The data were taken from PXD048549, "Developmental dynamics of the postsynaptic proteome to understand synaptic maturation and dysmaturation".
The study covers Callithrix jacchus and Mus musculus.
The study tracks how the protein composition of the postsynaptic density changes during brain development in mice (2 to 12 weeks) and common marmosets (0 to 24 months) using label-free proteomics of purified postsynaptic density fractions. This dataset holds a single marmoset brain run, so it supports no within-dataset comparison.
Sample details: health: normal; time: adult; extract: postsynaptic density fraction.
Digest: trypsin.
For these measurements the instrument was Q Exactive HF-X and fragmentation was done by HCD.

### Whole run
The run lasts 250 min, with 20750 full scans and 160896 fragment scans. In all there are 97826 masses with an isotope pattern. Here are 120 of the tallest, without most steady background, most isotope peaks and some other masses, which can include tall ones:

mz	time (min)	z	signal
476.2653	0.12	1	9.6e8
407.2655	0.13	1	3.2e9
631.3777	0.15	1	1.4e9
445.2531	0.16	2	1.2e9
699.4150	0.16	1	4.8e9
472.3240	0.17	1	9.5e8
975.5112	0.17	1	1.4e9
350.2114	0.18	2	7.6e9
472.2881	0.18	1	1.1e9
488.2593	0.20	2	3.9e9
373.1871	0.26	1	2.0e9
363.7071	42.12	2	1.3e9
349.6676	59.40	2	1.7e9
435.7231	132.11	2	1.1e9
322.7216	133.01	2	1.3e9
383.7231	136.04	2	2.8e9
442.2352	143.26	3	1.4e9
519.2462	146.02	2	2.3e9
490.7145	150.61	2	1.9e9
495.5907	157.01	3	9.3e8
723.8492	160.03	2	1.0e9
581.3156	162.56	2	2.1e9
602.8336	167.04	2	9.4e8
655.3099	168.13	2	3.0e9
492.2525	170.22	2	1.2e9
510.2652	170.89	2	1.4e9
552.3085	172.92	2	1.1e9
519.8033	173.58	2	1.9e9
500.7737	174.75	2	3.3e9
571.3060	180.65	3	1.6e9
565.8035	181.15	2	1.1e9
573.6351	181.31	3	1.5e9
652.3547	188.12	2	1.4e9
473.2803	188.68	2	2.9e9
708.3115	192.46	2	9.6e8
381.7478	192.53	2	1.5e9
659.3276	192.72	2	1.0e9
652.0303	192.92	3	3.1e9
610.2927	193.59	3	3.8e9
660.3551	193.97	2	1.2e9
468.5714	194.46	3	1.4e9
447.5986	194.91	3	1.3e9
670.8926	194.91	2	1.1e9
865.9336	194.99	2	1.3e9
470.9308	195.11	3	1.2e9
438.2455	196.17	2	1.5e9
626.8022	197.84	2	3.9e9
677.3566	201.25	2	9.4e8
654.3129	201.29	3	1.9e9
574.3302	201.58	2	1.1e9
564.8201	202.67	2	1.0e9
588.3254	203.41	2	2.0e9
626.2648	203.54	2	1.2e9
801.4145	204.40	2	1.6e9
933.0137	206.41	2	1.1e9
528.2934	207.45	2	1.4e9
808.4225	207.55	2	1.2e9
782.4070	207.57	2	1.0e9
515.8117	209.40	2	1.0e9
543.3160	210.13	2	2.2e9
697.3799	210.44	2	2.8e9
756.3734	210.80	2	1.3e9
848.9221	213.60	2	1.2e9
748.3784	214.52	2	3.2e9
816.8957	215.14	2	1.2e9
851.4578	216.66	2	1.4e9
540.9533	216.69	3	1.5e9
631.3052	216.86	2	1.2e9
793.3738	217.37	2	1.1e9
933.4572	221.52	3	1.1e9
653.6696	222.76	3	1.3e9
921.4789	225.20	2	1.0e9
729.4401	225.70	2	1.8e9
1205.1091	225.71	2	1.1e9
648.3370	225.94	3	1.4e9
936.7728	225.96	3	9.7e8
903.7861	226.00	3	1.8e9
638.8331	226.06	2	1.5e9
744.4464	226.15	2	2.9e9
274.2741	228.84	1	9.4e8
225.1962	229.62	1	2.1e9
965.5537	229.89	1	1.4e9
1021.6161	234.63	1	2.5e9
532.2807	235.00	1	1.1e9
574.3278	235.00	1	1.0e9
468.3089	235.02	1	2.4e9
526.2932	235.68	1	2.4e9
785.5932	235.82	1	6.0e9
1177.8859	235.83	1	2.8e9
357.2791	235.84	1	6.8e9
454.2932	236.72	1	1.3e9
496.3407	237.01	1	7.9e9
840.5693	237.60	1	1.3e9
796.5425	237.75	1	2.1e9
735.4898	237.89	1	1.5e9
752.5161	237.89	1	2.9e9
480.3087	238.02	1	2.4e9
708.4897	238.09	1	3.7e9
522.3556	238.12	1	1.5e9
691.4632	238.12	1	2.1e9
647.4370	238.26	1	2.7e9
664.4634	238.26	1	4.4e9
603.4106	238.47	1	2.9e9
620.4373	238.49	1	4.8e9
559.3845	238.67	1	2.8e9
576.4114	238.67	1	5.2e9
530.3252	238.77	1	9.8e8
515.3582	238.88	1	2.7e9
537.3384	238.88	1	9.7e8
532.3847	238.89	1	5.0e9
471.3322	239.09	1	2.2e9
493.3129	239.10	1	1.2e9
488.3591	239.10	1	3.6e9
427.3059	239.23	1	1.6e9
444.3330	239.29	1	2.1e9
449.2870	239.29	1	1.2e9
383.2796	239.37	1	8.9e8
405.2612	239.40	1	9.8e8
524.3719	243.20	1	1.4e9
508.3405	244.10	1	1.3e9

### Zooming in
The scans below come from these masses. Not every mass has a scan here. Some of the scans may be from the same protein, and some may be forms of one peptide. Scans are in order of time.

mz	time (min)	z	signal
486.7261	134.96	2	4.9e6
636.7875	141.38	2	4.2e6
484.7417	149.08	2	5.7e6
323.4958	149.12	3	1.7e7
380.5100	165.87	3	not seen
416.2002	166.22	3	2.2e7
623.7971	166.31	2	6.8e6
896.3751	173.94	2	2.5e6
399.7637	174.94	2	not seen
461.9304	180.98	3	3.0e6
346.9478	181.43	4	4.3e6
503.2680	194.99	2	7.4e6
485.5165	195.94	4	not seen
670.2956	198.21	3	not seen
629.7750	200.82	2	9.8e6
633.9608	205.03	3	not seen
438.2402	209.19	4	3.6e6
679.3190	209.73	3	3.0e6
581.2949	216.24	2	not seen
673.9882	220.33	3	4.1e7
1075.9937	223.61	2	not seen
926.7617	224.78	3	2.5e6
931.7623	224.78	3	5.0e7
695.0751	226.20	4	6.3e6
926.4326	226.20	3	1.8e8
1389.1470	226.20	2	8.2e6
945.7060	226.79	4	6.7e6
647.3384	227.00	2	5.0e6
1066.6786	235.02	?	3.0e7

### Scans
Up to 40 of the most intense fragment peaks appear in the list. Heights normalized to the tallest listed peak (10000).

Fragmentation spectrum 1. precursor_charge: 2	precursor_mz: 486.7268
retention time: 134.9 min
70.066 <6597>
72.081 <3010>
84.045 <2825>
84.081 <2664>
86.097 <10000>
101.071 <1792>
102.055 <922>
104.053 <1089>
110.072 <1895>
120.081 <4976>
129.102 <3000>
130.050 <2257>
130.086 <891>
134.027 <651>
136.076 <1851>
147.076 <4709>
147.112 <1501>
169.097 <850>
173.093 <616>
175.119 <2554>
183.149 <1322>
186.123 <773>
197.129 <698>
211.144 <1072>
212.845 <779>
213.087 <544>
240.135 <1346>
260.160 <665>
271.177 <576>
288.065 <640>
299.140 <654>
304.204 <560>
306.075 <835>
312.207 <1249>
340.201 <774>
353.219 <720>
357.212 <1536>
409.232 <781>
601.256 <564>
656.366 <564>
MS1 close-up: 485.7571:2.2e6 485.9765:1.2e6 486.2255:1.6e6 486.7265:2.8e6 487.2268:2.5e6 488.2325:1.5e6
Ranked matches:
#1 C[Carboxymethyl]SGAPAAPLQ (0.55)
Assignments:
m/z 147.076: y1 +Q
m/z 260.160: y2 +L
m/z 357.212: y3 +P
m/z 306.075: b3 +C[Carboxymethyl]SG
m/z 130.050: y1-NH3
m/z 288.065: b3-H2O
m/z 134.027: a1
m/z 240.135: APA internal
m/z 353.219: AAPL internal
m/z 70.066: P immonium
m/z 84.045: Q-NH3 immonium
m/z 86.097: L/I immonium
m/z 101.071: Q immonium

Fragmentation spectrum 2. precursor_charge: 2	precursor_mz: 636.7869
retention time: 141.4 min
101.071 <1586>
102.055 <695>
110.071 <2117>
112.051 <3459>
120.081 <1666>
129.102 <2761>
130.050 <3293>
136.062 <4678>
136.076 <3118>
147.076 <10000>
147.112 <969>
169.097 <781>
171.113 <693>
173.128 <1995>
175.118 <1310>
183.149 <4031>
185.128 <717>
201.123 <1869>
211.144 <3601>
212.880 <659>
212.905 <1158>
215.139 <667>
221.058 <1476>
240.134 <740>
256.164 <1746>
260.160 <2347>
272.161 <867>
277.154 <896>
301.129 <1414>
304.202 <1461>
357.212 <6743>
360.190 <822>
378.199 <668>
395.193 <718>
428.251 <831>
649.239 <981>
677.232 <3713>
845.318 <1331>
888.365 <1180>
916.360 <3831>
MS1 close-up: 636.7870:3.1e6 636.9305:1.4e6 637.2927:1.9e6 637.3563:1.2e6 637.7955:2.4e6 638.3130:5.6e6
Ranked matches:
#1 YHC[Carboxymethyl]SGAPAAPLQ (0.99)
Assignments:
m/z 147.076: y1 +Q
m/z 260.160: y2 +L
m/z 357.212: y3 +P
m/z 428.251: y4 +A
m/z 301.129: b2 +YH
m/z 677.232: b6
m/z 845.318: b8 +PA
m/z 916.360: b9 +A
m/z 130.050: y1-NH3
m/z 649.239: a6
m/z 888.365: a9
m/z 169.097: AP internal
m/z 183.149: PL-CO internal
m/z 211.144: PL internal
m/z 240.134: APA internal
m/z 101.071: Q immonium
m/z 110.071: H immonium
m/z 136.076: Y immonium

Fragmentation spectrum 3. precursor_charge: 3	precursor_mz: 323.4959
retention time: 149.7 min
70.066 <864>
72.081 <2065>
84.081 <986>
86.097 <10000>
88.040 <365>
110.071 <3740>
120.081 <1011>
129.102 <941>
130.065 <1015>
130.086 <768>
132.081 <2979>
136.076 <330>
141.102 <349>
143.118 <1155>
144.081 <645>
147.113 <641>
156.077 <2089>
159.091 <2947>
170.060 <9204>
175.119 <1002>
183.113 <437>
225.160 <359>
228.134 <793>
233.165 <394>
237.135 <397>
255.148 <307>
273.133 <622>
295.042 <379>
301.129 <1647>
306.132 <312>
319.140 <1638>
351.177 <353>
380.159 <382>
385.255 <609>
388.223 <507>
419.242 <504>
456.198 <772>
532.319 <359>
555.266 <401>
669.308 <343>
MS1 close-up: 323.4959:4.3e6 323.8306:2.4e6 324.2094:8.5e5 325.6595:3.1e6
Ranked matches:
#1 WLNVHYH (0.95)
Assignments:
m/z 156.077: y1 +H
m/z 319.140: y2 +Y
m/z 456.198: y3 +H
m/z 555.266: y4 +V
m/z 669.308: y5 +N
m/z 301.129: y2-H2O
m/z 228.134: LN internal
m/z 237.135: VH internal
m/z 351.177: NVH internal
m/z 72.081: V immonium
m/z 86.097: L/I immonium
m/z 110.071: H immonium
m/z 136.076: Y immonium
m/z 159.091: W immonium

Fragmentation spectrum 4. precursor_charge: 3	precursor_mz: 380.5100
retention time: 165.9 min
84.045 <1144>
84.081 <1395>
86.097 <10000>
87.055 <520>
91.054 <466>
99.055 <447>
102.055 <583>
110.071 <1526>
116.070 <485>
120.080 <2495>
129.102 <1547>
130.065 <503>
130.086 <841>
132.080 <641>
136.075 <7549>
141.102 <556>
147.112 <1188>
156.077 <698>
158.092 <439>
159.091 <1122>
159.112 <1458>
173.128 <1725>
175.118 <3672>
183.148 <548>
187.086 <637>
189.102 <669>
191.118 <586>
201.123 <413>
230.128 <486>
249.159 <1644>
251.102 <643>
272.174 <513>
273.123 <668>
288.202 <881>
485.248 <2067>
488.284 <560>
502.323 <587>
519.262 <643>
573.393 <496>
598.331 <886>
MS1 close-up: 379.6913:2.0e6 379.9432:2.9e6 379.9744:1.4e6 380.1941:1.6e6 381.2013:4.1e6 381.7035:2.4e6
Ranked matches: none found

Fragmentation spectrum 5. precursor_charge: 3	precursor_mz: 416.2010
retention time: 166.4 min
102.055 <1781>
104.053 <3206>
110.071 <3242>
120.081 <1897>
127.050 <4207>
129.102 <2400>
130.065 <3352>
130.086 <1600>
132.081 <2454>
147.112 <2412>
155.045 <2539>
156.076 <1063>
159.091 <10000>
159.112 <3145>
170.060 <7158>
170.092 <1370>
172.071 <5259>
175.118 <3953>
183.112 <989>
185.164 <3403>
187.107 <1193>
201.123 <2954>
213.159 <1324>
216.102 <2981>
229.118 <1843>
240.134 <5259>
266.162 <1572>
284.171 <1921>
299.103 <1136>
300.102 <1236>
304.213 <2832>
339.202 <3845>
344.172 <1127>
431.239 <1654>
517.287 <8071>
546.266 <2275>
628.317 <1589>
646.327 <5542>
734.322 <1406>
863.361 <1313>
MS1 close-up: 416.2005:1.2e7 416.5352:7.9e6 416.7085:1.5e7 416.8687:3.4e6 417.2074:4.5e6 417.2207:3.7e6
Ranked matches:
#1 GNLVEGMDFHK (0.99)
Assignments:
m/z 147.112: y1 +K
m/z 284.171: y2 +H
m/z 431.239: y3 +F
m/z 546.266: y4 +D
m/z 734.322: y6 +GM
m/z 863.361: y7 +E
m/z 172.071: b2 +GN
m/z 129.102: y1-H2O
m/z 130.086: y1-NH3
m/z 266.162: y2-H2O
m/z 155.045: b2-NH3
m/z 102.055: E immonium
m/z 104.053: M immonium
m/z 110.071: H immonium
m/z 120.081: F immonium

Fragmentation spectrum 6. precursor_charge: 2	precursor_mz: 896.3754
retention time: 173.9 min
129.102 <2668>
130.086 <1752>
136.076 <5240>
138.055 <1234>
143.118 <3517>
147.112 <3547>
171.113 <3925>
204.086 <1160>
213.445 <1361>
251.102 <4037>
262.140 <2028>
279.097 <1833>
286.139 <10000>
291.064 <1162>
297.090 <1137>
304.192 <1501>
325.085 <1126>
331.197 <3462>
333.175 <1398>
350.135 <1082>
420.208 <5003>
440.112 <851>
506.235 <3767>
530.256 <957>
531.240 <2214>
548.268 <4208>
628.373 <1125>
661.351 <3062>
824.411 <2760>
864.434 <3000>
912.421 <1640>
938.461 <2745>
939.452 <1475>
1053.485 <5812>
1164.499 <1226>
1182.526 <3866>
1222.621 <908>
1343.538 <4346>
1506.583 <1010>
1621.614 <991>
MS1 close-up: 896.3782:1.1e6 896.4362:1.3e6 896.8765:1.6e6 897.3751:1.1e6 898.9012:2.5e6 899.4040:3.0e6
Ranked matches:
#1 VADYC[Carboxymethyl]EDNYVQATDK (0.80)
Assignments:
m/z 147.112: y1 +K
m/z 262.140: y2 +D
m/z 661.351: y6
m/z 824.411: y7 +Y
m/z 938.461: y8 +N
m/z 1053.485: y9 +D
m/z 1182.526: y10 +E
m/z 1343.538: y11 +C[Carboxymethyl]
m/z 1621.614: y13 +DY
m/z 171.113: b2 +VA
m/z 286.139: b3 +D
m/z 129.102: y1-H2O
m/z 130.086: y1-NH3
m/z 143.118: a2
m/z 251.102: DY-CO internal
m/z 279.097: DY internal
m/z 291.064: C[Carboxymethyl]E internal
m/z 297.090: YC[Carboxymethyl]-CO internal
m/z 325.085: YC[Carboxymethyl] internal
m/z 350.135: ADY internal
m/z 440.112: DYC[Carboxymethyl] internal
m/z 136.076: Y immonium

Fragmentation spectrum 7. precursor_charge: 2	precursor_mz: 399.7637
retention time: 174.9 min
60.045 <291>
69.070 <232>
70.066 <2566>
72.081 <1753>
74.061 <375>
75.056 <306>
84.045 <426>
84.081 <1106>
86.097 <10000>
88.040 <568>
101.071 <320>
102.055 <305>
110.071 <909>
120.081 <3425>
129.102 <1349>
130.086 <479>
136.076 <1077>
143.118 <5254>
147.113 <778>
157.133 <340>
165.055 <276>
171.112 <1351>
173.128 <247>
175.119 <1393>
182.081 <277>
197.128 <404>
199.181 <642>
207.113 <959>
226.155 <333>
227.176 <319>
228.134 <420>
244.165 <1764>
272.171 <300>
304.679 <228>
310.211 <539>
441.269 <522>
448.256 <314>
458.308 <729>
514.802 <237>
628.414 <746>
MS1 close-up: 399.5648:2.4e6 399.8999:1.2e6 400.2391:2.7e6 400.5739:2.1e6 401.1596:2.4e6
Ranked matches:
#1 GIGLALVR (0.40)
#2 GIGLAIVR (0.40)
I/L variants: identical fragment masses.
Assignments for the leading candidate:
m/z 175.119: y1 +R
m/z 458.308: y4 +ALV
m/z 628.414: y6 +GL
m/z 171.112: b2 +GI
m/z 228.134: b3 +G
m/z 143.118: a2
m/z 72.081: V immonium
m/z 86.097: L/I immonium

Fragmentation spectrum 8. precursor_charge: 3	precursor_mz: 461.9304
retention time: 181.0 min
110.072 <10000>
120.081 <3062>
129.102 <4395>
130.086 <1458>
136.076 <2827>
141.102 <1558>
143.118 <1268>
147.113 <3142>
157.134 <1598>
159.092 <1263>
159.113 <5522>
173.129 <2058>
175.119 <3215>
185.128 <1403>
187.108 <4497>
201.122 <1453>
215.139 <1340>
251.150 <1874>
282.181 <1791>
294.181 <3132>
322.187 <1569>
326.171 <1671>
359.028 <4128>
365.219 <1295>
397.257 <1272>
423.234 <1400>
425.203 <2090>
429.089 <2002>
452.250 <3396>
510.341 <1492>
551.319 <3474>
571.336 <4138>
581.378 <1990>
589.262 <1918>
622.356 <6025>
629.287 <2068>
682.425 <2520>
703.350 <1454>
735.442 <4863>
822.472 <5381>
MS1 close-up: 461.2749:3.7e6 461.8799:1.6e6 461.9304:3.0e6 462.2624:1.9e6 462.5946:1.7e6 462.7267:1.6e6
Ranked matches:
#1 C[Carboxymethyl]KELGITALHIK (0.90)
Assignments:
m/z 147.113: y1 +K
m/z 397.257: y3 +HI
m/z 510.341: y4 +L
m/z 581.378: y5 +A
m/z 682.425: y6 +T
m/z 589.262: b5
m/z 129.102: y1-H2O
m/z 130.086: y1-NH3
m/z 322.187: ALH internal
m/z 423.234: TALH internal
m/z 110.072: H immonium
Looks chimeric with: VSLAVSAFK, charge 2, m/z 461.27; its peaks: b2 187.108, y2 294.181, y3 365.219, y4 452.250, y5 551.319, y6 622.356, y7 735.442, y8 822.472

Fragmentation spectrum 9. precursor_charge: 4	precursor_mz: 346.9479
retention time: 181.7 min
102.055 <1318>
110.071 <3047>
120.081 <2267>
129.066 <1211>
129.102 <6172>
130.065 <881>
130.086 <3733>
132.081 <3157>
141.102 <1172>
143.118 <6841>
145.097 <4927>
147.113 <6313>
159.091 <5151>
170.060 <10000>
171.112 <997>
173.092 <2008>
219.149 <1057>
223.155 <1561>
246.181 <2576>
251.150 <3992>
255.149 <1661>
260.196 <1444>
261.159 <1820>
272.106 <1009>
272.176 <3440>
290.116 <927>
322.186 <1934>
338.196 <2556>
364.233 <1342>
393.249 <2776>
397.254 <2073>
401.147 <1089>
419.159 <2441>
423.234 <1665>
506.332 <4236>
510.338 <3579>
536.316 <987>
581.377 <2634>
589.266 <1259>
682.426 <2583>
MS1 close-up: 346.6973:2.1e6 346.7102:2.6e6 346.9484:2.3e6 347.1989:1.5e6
Ranked matches:
#1 C[Carboxymethyl]KELGITALHIK via the M+1 peak (0.99)
Assignments:
m/z 147.113: y1 +K
m/z 260.196: y2 +I
m/z 397.254: y3 +H
m/z 510.338: y4 +L
m/z 581.377: y5 +A
m/z 682.426: y6 +T
m/z 290.116: b2 +C[Carboxymethyl]K
m/z 419.159: b3 +E
m/z 589.266: b5 +LG
m/z 129.102: y1-H2O
m/z 130.086: y1-NH3
m/z 272.106: b2-H2O
m/z 401.147: b3-H2O
m/z 322.186: ALH internal
m/z 364.233: LHI internal
m/z 423.234: TALH internal
m/z 102.055: E immonium
m/z 110.071: H immonium

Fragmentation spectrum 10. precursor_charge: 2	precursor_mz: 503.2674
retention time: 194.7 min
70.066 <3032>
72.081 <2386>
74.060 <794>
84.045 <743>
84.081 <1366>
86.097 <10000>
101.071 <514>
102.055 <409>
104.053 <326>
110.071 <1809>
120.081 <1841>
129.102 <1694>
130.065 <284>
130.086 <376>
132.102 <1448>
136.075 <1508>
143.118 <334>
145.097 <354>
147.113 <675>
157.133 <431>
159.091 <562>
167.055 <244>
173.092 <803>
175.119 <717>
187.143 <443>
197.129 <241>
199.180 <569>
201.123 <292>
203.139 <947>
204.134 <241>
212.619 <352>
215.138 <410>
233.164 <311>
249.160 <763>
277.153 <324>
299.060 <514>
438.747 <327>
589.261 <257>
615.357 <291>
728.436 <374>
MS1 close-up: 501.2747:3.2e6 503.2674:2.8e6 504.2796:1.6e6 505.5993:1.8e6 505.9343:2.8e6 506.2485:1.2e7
Ranked matches:
#1 C[Carboxymethyl]KELGITAL (0.40)
Assignments:
m/z 132.102: y1 +L
m/z 203.139: y2 +A
m/z 589.261: b5
m/z 74.060: T immonium
m/z 84.045: E-H2O immonium
m/z 84.081: K-NH3 immonium
m/z 86.097: L/I immonium
m/z 102.055: E immonium

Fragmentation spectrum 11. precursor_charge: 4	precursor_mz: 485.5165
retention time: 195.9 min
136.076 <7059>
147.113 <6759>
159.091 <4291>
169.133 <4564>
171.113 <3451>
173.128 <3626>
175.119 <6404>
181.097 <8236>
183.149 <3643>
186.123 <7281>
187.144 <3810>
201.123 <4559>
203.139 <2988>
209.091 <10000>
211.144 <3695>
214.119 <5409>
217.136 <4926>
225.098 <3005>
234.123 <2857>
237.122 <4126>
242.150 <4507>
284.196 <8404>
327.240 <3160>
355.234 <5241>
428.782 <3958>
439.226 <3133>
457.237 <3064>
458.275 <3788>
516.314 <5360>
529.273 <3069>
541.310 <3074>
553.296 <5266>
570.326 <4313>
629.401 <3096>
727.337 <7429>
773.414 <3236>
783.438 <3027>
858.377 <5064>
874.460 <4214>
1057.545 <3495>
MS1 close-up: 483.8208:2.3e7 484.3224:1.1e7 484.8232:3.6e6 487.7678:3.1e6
Ranked matches:
#1 QLTNLVNVC[Carboxymethyl]LGSHINKK (0.90)
Assignments:
m/z 147.113: y1 +K
m/z 1057.545: y9
m/z 529.273: y9++
m/z 242.150: b2 +QL
m/z 457.237: b4 +TN
m/z 570.326: b5 +L
m/z 783.438: b7 +VN
m/z 439.226: b4-H2O
m/z 553.296: b5-NH3

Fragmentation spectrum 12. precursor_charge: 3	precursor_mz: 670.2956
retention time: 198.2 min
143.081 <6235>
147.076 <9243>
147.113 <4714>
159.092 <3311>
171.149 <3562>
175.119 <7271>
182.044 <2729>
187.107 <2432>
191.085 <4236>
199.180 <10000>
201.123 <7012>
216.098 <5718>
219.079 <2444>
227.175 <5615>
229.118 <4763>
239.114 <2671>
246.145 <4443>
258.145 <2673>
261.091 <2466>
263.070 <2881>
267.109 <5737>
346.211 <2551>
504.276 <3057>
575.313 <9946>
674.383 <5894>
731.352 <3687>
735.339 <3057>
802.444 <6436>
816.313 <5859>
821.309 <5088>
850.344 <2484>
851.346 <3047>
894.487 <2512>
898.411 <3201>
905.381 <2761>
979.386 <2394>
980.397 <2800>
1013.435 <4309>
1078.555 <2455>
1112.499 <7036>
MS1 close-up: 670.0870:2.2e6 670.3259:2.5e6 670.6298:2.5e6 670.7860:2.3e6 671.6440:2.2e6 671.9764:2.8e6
Ranked matches:
#1 KFDGPC[Carboxymethyl]DPC[Carboxymethyl]QGAVAELSR (0.90)
Assignments:
m/z 175.119: y1 +R
m/z 504.276: y4 +ELS
m/z 575.313: y5 +A
m/z 674.383: y6 +V
m/z 802.444: y8 +GA
m/z 821.309: b7
m/z 216.098: b4-NH3++

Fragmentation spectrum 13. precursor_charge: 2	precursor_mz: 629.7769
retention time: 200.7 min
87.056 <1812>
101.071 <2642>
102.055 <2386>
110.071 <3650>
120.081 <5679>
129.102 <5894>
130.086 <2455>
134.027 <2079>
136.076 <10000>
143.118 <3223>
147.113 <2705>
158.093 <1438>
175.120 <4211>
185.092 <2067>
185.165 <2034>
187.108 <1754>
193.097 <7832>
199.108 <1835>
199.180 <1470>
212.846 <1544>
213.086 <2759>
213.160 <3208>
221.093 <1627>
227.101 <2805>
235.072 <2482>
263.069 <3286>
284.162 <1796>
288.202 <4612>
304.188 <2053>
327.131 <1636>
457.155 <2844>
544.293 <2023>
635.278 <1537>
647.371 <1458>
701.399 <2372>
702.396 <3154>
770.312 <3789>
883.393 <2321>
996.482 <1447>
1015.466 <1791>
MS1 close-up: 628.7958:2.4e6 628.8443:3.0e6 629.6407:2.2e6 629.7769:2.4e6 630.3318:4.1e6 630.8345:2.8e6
Ranked matches:
#1 TC[Carboxymethyl]LIC[Carboxymethyl]ADTFR (0.90)
Assignments:
m/z 175.120: y1 +R
m/z 770.312: y6
m/z 883.393: y7 +I
m/z 996.482: y8 +L
m/z 263.069: b2 +TC[Carboxymethyl]
m/z 158.093: y1-NH3
m/z 235.072: a2
m/z 120.081: F immonium

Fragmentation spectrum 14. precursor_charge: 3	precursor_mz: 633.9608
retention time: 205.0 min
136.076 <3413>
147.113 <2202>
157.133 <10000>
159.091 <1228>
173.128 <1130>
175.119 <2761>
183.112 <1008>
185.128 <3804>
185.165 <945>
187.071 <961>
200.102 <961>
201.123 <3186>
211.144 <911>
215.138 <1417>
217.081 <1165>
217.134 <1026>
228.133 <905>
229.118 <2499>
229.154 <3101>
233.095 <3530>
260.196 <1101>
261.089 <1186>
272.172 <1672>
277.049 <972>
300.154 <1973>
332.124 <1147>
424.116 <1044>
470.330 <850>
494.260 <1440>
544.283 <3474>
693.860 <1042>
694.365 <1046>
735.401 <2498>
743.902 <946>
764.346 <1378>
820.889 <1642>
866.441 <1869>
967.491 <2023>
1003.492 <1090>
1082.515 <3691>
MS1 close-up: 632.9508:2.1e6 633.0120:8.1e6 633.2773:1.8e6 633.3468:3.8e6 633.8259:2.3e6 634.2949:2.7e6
Ranked matches:
#1 FPSSFC[Carboxymethyl]GIC[Carboxymethyl]GLKPTGNR (0.60)
Assignments:
m/z 175.119: y1 +R
m/z 544.283: y5
m/z 1003.492: y9
m/z 217.134: a2
Looks chimeric with: ALDTMNFDVIK, charge 2, m/z 633.82; its peaks: y1 147.113, b2 185.128, y2 260.196, b3 300.154, y6 735.401, y7 866.441, y8 967.491, y9 1082.515

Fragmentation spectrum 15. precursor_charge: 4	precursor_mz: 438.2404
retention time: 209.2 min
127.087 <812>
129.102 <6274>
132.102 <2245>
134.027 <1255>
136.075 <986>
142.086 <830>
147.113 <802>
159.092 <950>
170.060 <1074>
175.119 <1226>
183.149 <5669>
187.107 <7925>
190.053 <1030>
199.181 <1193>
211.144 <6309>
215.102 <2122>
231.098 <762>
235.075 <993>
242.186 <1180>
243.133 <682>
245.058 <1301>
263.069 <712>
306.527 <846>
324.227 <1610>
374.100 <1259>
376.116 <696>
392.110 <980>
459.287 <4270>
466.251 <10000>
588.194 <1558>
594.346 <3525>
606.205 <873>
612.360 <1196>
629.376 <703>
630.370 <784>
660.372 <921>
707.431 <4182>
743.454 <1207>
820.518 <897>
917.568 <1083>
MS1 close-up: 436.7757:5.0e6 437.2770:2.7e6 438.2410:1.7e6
Ranked matches:
#1 DVC[Carboxymethyl]TELLPLIKPHGR via the M+1 peak (0.99)
Assignments:
m/z 175.119: y1 +R
m/z 466.251: y4 +PHG
m/z 594.346: y5 +K
m/z 707.431: y6 +I
m/z 820.518: y7 +L
m/z 917.568: y8 +P
m/z 459.287: y8++
m/z 306.527: y8+++
m/z 215.102: b2 +DV
m/z 376.116: b3 +C[Carboxymethyl]
m/z 606.205: b5 +TE
m/z 588.194: b5-H2O
m/z 187.107: a2
m/z 183.149: LP-CO internal
m/z 211.144: LP internal
m/z 231.098: TE internal
m/z 235.075: C[Carboxymethyl]T-CO internal
m/z 242.186: IK internal
m/z 243.133: EL internal
m/z 245.058: C[Carboxymethyl]T-H2O internal
m/z 263.069: C[Carboxymethyl]T internal
m/z 324.227: LLP internal
m/z 374.100: C[Carboxymethyl]TE-H2O internal
m/z 392.110: C[Carboxymethyl]TE internal

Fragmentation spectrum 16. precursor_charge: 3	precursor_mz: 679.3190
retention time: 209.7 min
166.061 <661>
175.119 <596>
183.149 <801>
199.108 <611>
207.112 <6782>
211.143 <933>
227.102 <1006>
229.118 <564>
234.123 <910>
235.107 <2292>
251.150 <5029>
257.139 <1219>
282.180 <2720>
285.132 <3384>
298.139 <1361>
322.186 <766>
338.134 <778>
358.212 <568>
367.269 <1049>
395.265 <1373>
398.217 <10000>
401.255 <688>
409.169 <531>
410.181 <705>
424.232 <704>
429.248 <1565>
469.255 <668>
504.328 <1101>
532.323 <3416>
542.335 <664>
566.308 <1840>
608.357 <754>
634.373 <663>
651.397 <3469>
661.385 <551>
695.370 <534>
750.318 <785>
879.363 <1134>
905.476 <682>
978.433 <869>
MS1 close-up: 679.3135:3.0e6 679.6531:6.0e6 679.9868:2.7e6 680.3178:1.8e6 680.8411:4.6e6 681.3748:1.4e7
Ranked matches:
#1 SFEPEALGNLVEGM[Oxidation]DFHK (0.60)
Assignments:
m/z 750.318: y6
m/z 879.363: y7 +E
m/z 978.433: y8 +V
m/z 235.107: b2 +SF
m/z 207.112: a2

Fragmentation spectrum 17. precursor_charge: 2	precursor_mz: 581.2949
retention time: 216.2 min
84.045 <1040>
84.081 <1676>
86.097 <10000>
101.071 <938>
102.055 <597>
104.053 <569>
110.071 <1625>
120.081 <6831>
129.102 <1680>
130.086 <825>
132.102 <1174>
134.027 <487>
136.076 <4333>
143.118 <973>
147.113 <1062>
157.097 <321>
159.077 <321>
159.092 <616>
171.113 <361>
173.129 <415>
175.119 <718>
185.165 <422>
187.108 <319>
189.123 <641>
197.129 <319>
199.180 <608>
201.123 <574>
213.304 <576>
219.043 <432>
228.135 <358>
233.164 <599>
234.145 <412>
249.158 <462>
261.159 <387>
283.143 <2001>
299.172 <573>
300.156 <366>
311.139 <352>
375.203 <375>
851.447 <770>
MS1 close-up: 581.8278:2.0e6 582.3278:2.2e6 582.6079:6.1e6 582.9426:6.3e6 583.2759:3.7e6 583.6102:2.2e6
Ranked matches: no confident match

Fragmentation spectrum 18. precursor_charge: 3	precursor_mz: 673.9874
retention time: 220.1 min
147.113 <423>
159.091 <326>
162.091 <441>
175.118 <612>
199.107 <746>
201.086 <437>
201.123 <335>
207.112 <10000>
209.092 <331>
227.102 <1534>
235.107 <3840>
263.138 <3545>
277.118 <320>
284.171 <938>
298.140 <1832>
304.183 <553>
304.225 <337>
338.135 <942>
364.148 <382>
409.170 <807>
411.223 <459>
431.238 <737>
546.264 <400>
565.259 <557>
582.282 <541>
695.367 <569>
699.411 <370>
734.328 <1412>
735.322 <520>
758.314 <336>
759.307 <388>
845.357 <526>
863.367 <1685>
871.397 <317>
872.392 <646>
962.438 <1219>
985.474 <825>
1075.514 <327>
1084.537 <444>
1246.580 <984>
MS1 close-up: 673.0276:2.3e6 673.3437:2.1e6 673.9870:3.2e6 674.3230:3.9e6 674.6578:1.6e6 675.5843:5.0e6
Against scan 5, this peptide measures about 773.36 Da heavier. The peaks in common include scan 5's y1, y2, y3, y4, y6 and y7.
Ranked matches:
#1 SFEPEALGNLVEGMDFHK (0.99)
Assignments:
m/z 147.113: y1 +K
m/z 284.171: y2 +H
m/z 431.238: y3 +F
m/z 546.264: y4 +D
m/z 734.328: y6 +GM
m/z 863.367: y7 +E
m/z 962.438: y8 +V
m/z 1075.514: y9 +L
m/z 1246.580: y11 +GN
m/z 235.107: b2 +SF
m/z 364.148: b3 +E
m/z 845.357: y7-H2O
m/z 207.112: a2
m/z 199.107: EP-CO internal
m/z 201.086: EA internal
m/z 209.092: EP-H2O internal
m/z 227.102: EP internal
m/z 277.118: FE internal
m/z 298.140: PEA internal
m/z 411.223: PEAL internal
m/z 582.282: PEALGN internal

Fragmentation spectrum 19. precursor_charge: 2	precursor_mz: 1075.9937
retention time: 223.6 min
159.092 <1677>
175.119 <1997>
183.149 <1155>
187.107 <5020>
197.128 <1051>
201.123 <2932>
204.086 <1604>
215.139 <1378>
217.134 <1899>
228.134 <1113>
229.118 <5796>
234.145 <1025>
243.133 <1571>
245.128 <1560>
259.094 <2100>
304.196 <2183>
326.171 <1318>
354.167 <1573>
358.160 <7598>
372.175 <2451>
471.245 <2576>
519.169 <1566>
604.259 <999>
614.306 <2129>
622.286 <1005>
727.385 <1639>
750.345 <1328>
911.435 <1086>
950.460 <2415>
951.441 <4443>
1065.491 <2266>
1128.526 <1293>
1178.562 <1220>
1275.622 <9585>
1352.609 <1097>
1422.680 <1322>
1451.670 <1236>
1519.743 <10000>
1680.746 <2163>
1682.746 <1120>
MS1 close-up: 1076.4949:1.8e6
Ranked matches:
#1 VEELC[Carboxymethyl]PFPLDSLQQEMSK (0.90)
Assignments:
m/z 234.145: y2 +SK
m/z 622.286: y5 +QEM
m/z 750.345: y6 +Q
m/z 950.460: y8 +SL
m/z 1065.491: y9 +D
m/z 1178.562: y10 +L
m/z 1275.622: y11 +P
m/z 1422.680: y12 +F
m/z 1519.743: y13 +P
m/z 1680.746: y14 +C[Carboxymethyl]
m/z 229.118: b2 +VE
m/z 358.160: b3 +E
m/z 471.245: b4 +L
m/z 201.123: a2
m/z 215.139: EL-CO internal
m/z 217.134: PF-CO internal
m/z 243.133: EL internal
m/z 245.128: PF internal
m/z 259.094: EE internal
m/z 326.171: PLD internal
m/z 354.167: EEL-H2O internal
m/z 372.175: EEL internal

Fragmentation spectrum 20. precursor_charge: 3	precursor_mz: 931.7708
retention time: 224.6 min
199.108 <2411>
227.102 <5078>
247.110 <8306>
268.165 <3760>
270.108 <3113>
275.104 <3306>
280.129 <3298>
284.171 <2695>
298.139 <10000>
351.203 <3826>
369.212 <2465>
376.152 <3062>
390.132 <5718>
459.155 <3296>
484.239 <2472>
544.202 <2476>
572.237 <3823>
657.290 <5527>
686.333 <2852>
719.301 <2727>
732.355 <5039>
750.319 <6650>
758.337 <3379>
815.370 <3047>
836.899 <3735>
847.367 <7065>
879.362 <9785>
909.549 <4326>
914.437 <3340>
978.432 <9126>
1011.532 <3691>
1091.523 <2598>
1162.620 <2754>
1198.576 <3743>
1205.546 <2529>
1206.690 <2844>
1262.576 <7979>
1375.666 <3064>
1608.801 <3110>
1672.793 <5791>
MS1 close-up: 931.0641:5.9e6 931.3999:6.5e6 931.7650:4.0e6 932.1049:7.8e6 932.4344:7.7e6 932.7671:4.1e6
Ranked matches:
#1 IC[Carboxymethyl]DPGLTSFEPEALGNLVEGM[Oxidation]DFHK (0.90)
Assignments:
m/z 284.171: y2 +HK
m/z 750.319: y6
m/z 879.362: y7 +E
m/z 978.432: y8 +V
m/z 1091.523: y9 +L
m/z 1205.546: y10 +N
m/z 1262.576: y11 +G
m/z 1375.666: y12 +L
m/z 1672.793: y15 +PEA
m/z 836.899: y15++
m/z 275.104: b2 +IC[Carboxymethyl]
m/z 390.132: b3 +D
m/z 544.202: b5 +PG
m/z 657.290: b6 +L
m/z 758.337: b7 +T
m/z 815.370: y7-CH4SO
m/z 914.437: y8-CH4SO
m/z 1198.576: y11-CH4SO
m/z 1608.801: y15-CH4SO
m/z 247.110: a2
m/z 199.108: EP-CO internal
m/z 227.102: EP internal
m/z 268.165: PGL internal
m/z 270.108: DPG internal
m/z 280.129: PEA-H2O internal
m/z 298.139: PEA internal
m/z 369.212: PGLT internal

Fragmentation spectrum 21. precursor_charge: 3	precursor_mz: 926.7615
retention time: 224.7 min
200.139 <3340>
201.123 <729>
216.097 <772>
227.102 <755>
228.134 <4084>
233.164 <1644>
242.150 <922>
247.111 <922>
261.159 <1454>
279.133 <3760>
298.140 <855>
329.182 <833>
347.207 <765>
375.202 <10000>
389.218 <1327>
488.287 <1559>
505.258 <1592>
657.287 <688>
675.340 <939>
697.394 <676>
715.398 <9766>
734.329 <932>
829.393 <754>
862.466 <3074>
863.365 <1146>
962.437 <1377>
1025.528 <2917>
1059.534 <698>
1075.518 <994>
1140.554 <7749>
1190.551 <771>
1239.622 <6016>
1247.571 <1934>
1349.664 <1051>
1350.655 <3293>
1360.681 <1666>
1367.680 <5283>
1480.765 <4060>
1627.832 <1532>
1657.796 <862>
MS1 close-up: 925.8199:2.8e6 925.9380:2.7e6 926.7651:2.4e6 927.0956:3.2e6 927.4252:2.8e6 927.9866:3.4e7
Relative to scan 20, the neutral mass is about 15.03 Da lighter. The peaks in common include scan 20's b6. Shifted by that mass, divided by the ion's charge: that scan's y11 to 1247.571, y15 to 1657.796, y15++ to 829.393.
Ranked matches:
#1 IC[Carboxymethyl]DPGLTSFEPEALGN[Deamidated]LVEGMDFHK (0.90)
Assignments:
m/z 734.329: y6
m/z 863.365: y7 +E
m/z 962.437: y8 +V
m/z 1075.518: y9 +L
m/z 1190.551: y10 +N[Deamidated]
m/z 1247.571: y11 +G
m/z 1360.681: y12 +L
m/z 1657.796: y15 +PEA
m/z 829.393: y15++
m/z 657.287: b6
m/z 247.111: a2

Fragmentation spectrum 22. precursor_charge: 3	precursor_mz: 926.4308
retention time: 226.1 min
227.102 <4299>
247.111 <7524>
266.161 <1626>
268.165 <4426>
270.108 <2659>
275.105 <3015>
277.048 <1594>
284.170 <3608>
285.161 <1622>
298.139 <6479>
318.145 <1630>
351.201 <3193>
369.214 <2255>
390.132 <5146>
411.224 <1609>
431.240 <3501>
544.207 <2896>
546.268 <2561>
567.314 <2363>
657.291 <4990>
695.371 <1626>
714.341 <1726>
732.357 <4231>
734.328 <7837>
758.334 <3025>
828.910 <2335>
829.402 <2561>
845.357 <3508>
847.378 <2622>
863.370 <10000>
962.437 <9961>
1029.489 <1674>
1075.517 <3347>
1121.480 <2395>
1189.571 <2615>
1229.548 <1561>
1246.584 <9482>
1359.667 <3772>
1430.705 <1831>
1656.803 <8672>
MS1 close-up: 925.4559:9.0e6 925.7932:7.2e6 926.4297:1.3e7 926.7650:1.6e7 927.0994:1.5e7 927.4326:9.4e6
Compared with scan 21, the neutral mass is about 0.99 Da lighter. Shared peaks include scan 21's b6, y6, y7, y8 and y9. Shifted by that mass, divided by the ion's charge: scan 21's y10 to 1189.571, y11 to 1246.584, y12 to 1359.667, y15 to 1656.803, y15++ to 828.910.
Ranked matches:
#1 IC[Carboxymethyl]DPGLTSFEPEALGNLVEGMDFHK (0.99)
Assignments:
m/z 284.170: y2 +HK
m/z 431.240: y3 +F
m/z 546.268: y4 +D
m/z 734.328: y6 +GM
m/z 863.370: y7 +E
m/z 962.437: y8 +V
m/z 1075.517: y9 +L
m/z 1189.571: y10 +N
m/z 1246.584: y11 +G
m/z 1359.667: y12 +L
m/z 1430.705: y13 +A
m/z 1656.803: y15 +PE
m/z 828.910: y15++
m/z 275.105: b2 +IC[Carboxymethyl]
m/z 390.132: b3 +D
m/z 544.207: b5 +PG
m/z 657.291: b6 +L
m/z 758.334: b7 +T
m/z 1121.480: b10 +SFE
m/z 266.161: y2-H2O
m/z 1229.548: y11-NH3
m/z 247.111: a2
m/z 227.102: EP internal
m/z 268.165: PGL internal
m/z 270.108: DPG internal
m/z 277.048: C[Carboxymethyl]D internal
m/z 298.139: PEA internal
m/z 369.214: PGLT internal
m/z 411.224: PEAL internal

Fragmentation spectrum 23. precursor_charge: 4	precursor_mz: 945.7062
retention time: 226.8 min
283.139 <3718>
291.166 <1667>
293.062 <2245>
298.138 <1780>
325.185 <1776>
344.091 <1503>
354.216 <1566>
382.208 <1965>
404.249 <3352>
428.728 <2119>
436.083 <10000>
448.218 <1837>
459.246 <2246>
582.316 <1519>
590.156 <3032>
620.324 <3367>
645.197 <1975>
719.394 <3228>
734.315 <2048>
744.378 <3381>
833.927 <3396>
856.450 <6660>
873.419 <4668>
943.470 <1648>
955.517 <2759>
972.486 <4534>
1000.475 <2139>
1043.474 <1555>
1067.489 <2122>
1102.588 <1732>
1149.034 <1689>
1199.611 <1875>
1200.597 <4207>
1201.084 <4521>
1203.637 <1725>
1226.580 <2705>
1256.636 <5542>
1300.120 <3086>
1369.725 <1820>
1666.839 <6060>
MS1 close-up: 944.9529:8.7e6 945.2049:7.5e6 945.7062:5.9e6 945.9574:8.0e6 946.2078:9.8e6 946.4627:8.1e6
Ranked matches:
#1 SLGPQVAEGENVFGVC[Carboxymethyl]HIFASFNDTFVHVTDLSGK (0.90)
Assignments:
m/z 291.166: y3 +SGK
m/z 404.249: y4 +L
m/z 620.324: y6 +TD
m/z 719.394: y7 +V
m/z 856.450: y8 +H
m/z 428.728: y8++
m/z 955.517: y9 +V
m/z 1102.588: y10 +F
m/z 1203.637: y11 +T
m/z 1226.580: y22++
m/z 1300.120: y23++ +F
m/z 582.316: b6
m/z 283.139: GPQ internal
m/z 325.185: PQV internal
m/z 382.208: GPQV internal

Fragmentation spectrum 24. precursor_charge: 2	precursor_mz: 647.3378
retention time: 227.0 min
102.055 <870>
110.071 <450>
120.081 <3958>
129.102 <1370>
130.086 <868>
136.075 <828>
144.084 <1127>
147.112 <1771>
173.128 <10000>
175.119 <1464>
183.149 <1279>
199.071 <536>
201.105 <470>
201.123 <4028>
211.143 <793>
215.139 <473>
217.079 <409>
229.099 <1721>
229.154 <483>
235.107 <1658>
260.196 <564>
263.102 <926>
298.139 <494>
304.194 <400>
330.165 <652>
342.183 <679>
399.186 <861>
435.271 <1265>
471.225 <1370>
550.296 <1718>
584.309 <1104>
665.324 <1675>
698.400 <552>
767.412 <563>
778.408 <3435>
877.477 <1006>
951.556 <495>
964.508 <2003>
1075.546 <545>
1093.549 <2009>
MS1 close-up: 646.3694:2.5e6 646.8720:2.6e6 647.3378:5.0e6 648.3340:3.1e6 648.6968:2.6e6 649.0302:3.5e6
Ranked matches:
#1 SIESVLDDLFR (0.99)
Assignments:
m/z 175.119: y1 +R
m/z 435.271: y3 +LF
m/z 550.296: y4 +D
m/z 665.324: y5 +D
m/z 778.408: y6 +L
m/z 877.477: y7 +V
m/z 964.508: y8 +S
m/z 1093.549: y9 +E
m/z 201.123: b2 +SI
m/z 330.165: b3 +E
m/z 1075.546: y9-H2O
m/z 399.186: b4-H2O
m/z 173.128: a2
m/z 199.071: ES-H2O internal
m/z 217.079: ES internal
m/z 102.055: E immonium
m/z 120.081: F immonium

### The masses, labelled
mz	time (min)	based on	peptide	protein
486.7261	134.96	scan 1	C[Carboxymethyl]SGAPAAPLQ (uncertain)	CAMK2G, if the peptide is right
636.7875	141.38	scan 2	YHC[Carboxymethyl]SGAPAAPLQ	CAMK2G
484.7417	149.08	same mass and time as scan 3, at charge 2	WLNVHYH	CAMK2G
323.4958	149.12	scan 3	WLNVHYH	CAMK2G
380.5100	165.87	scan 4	unknown	-
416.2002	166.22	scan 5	GNLVEGMDFHK	CAMK2G
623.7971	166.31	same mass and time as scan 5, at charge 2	GNLVEGMDFHK	CAMK2G
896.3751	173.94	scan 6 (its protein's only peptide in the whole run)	VADYC[Carboxymethyl]EDNYVQATDK (uncertain)	ABI3, if the peptide is right (rests on one peptide)
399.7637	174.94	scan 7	GIGLALVR (I or L uncertain)	CBR1
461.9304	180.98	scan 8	C[Carboxymethyl]KELGITALHIK	Rps14
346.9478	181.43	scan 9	C[Carboxymethyl]KELGITALHIK via the M+1 peak	Rps14
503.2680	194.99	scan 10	C[Carboxymethyl]KELGITAL (only a guess)	Rps14, if the peptide is right
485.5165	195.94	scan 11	QLTNLVNVC[Carboxymethyl]LGSHINKK	Vps50
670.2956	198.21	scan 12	KFDGPC[Carboxymethyl]DPC[Carboxymethyl]QGAVAELSR	AGRN
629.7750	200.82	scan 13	TC[Carboxymethyl]LIC[Carboxymethyl]ADTFR	Srp54
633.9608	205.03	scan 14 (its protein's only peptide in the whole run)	FPSSFC[Carboxymethyl]GIC[Carboxymethyl]GLKPTGNR (uncertain)	FAAH, if the peptide is right (rests on one peptide)
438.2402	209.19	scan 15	DVC[Carboxymethyl]TELLPLIKPHGR via the M+1 peak	CBR1
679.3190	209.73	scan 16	SFEPEALGNLVEGM[Oxidation]DFHK (uncertain)	CAMK2G, if the peptide is right
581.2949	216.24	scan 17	unknown	-
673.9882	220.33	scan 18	SFEPEALGNLVEGMDFHK	CAMK2G
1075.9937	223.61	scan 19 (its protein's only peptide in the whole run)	VEELC[Carboxymethyl]PFPLDSLQQEMSK	DHTKD1 (rests on one peptide)
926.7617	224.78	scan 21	IC[Carboxymethyl]DPGLTSFEPEALGN[Deamidated]LVEGMDFHK	CAMK2G
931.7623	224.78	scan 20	IC[Carboxymethyl]DPGLTSFEPEALGNLVEGM[Oxidation]DFHK	CAMK2G
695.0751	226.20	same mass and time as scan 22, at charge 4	IC[Carboxymethyl]DPGLTSFEPEALGNLVEGMDFHK	CAMK2G
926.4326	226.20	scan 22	IC[Carboxymethyl]DPGLTSFEPEALGNLVEGMDFHK	CAMK2G
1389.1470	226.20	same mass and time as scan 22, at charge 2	IC[Carboxymethyl]DPGLTSFEPEALGNLVEGMDFHK	CAMK2G
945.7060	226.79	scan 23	SLGPQVAEGENVFGVC[Carboxymethyl]HIFASFNDTFVHVTDLSGK	Rps14
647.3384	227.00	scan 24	SIESVLDDLFR	AGRN
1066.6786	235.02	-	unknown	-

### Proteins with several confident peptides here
- Scans 2, 3, 5, 18, 20, 21 and 22: 5 peptides of calcium/calmodulin-dependent protein kinase (CAMK2G, F7IGF5). These scans cover residues 623-647 and 713-729 of its 729 residues. Scans 1 and 16 may belong here too.
- Scans 7 and 15: 2 peptides of Carbonyl reductase (NADPH) (CBR1, U3D585). These scans cover residues 16-23 and 120-134 of its 277 residues.
- Scans 8, 9 and 23: 2 peptides of Small ribosomal subunit protein uS11 (Rps14, P62264, Mus musculus). These scans cover residues 16-50 and 85-96 of its 151 residues. Scan 10 may belong here too.
- Scans 12 and 24: 2 peptides of Agrin (AGRN, F7G810). These scans cover residues 314-331 and 1166-1176 of its 2045 residues.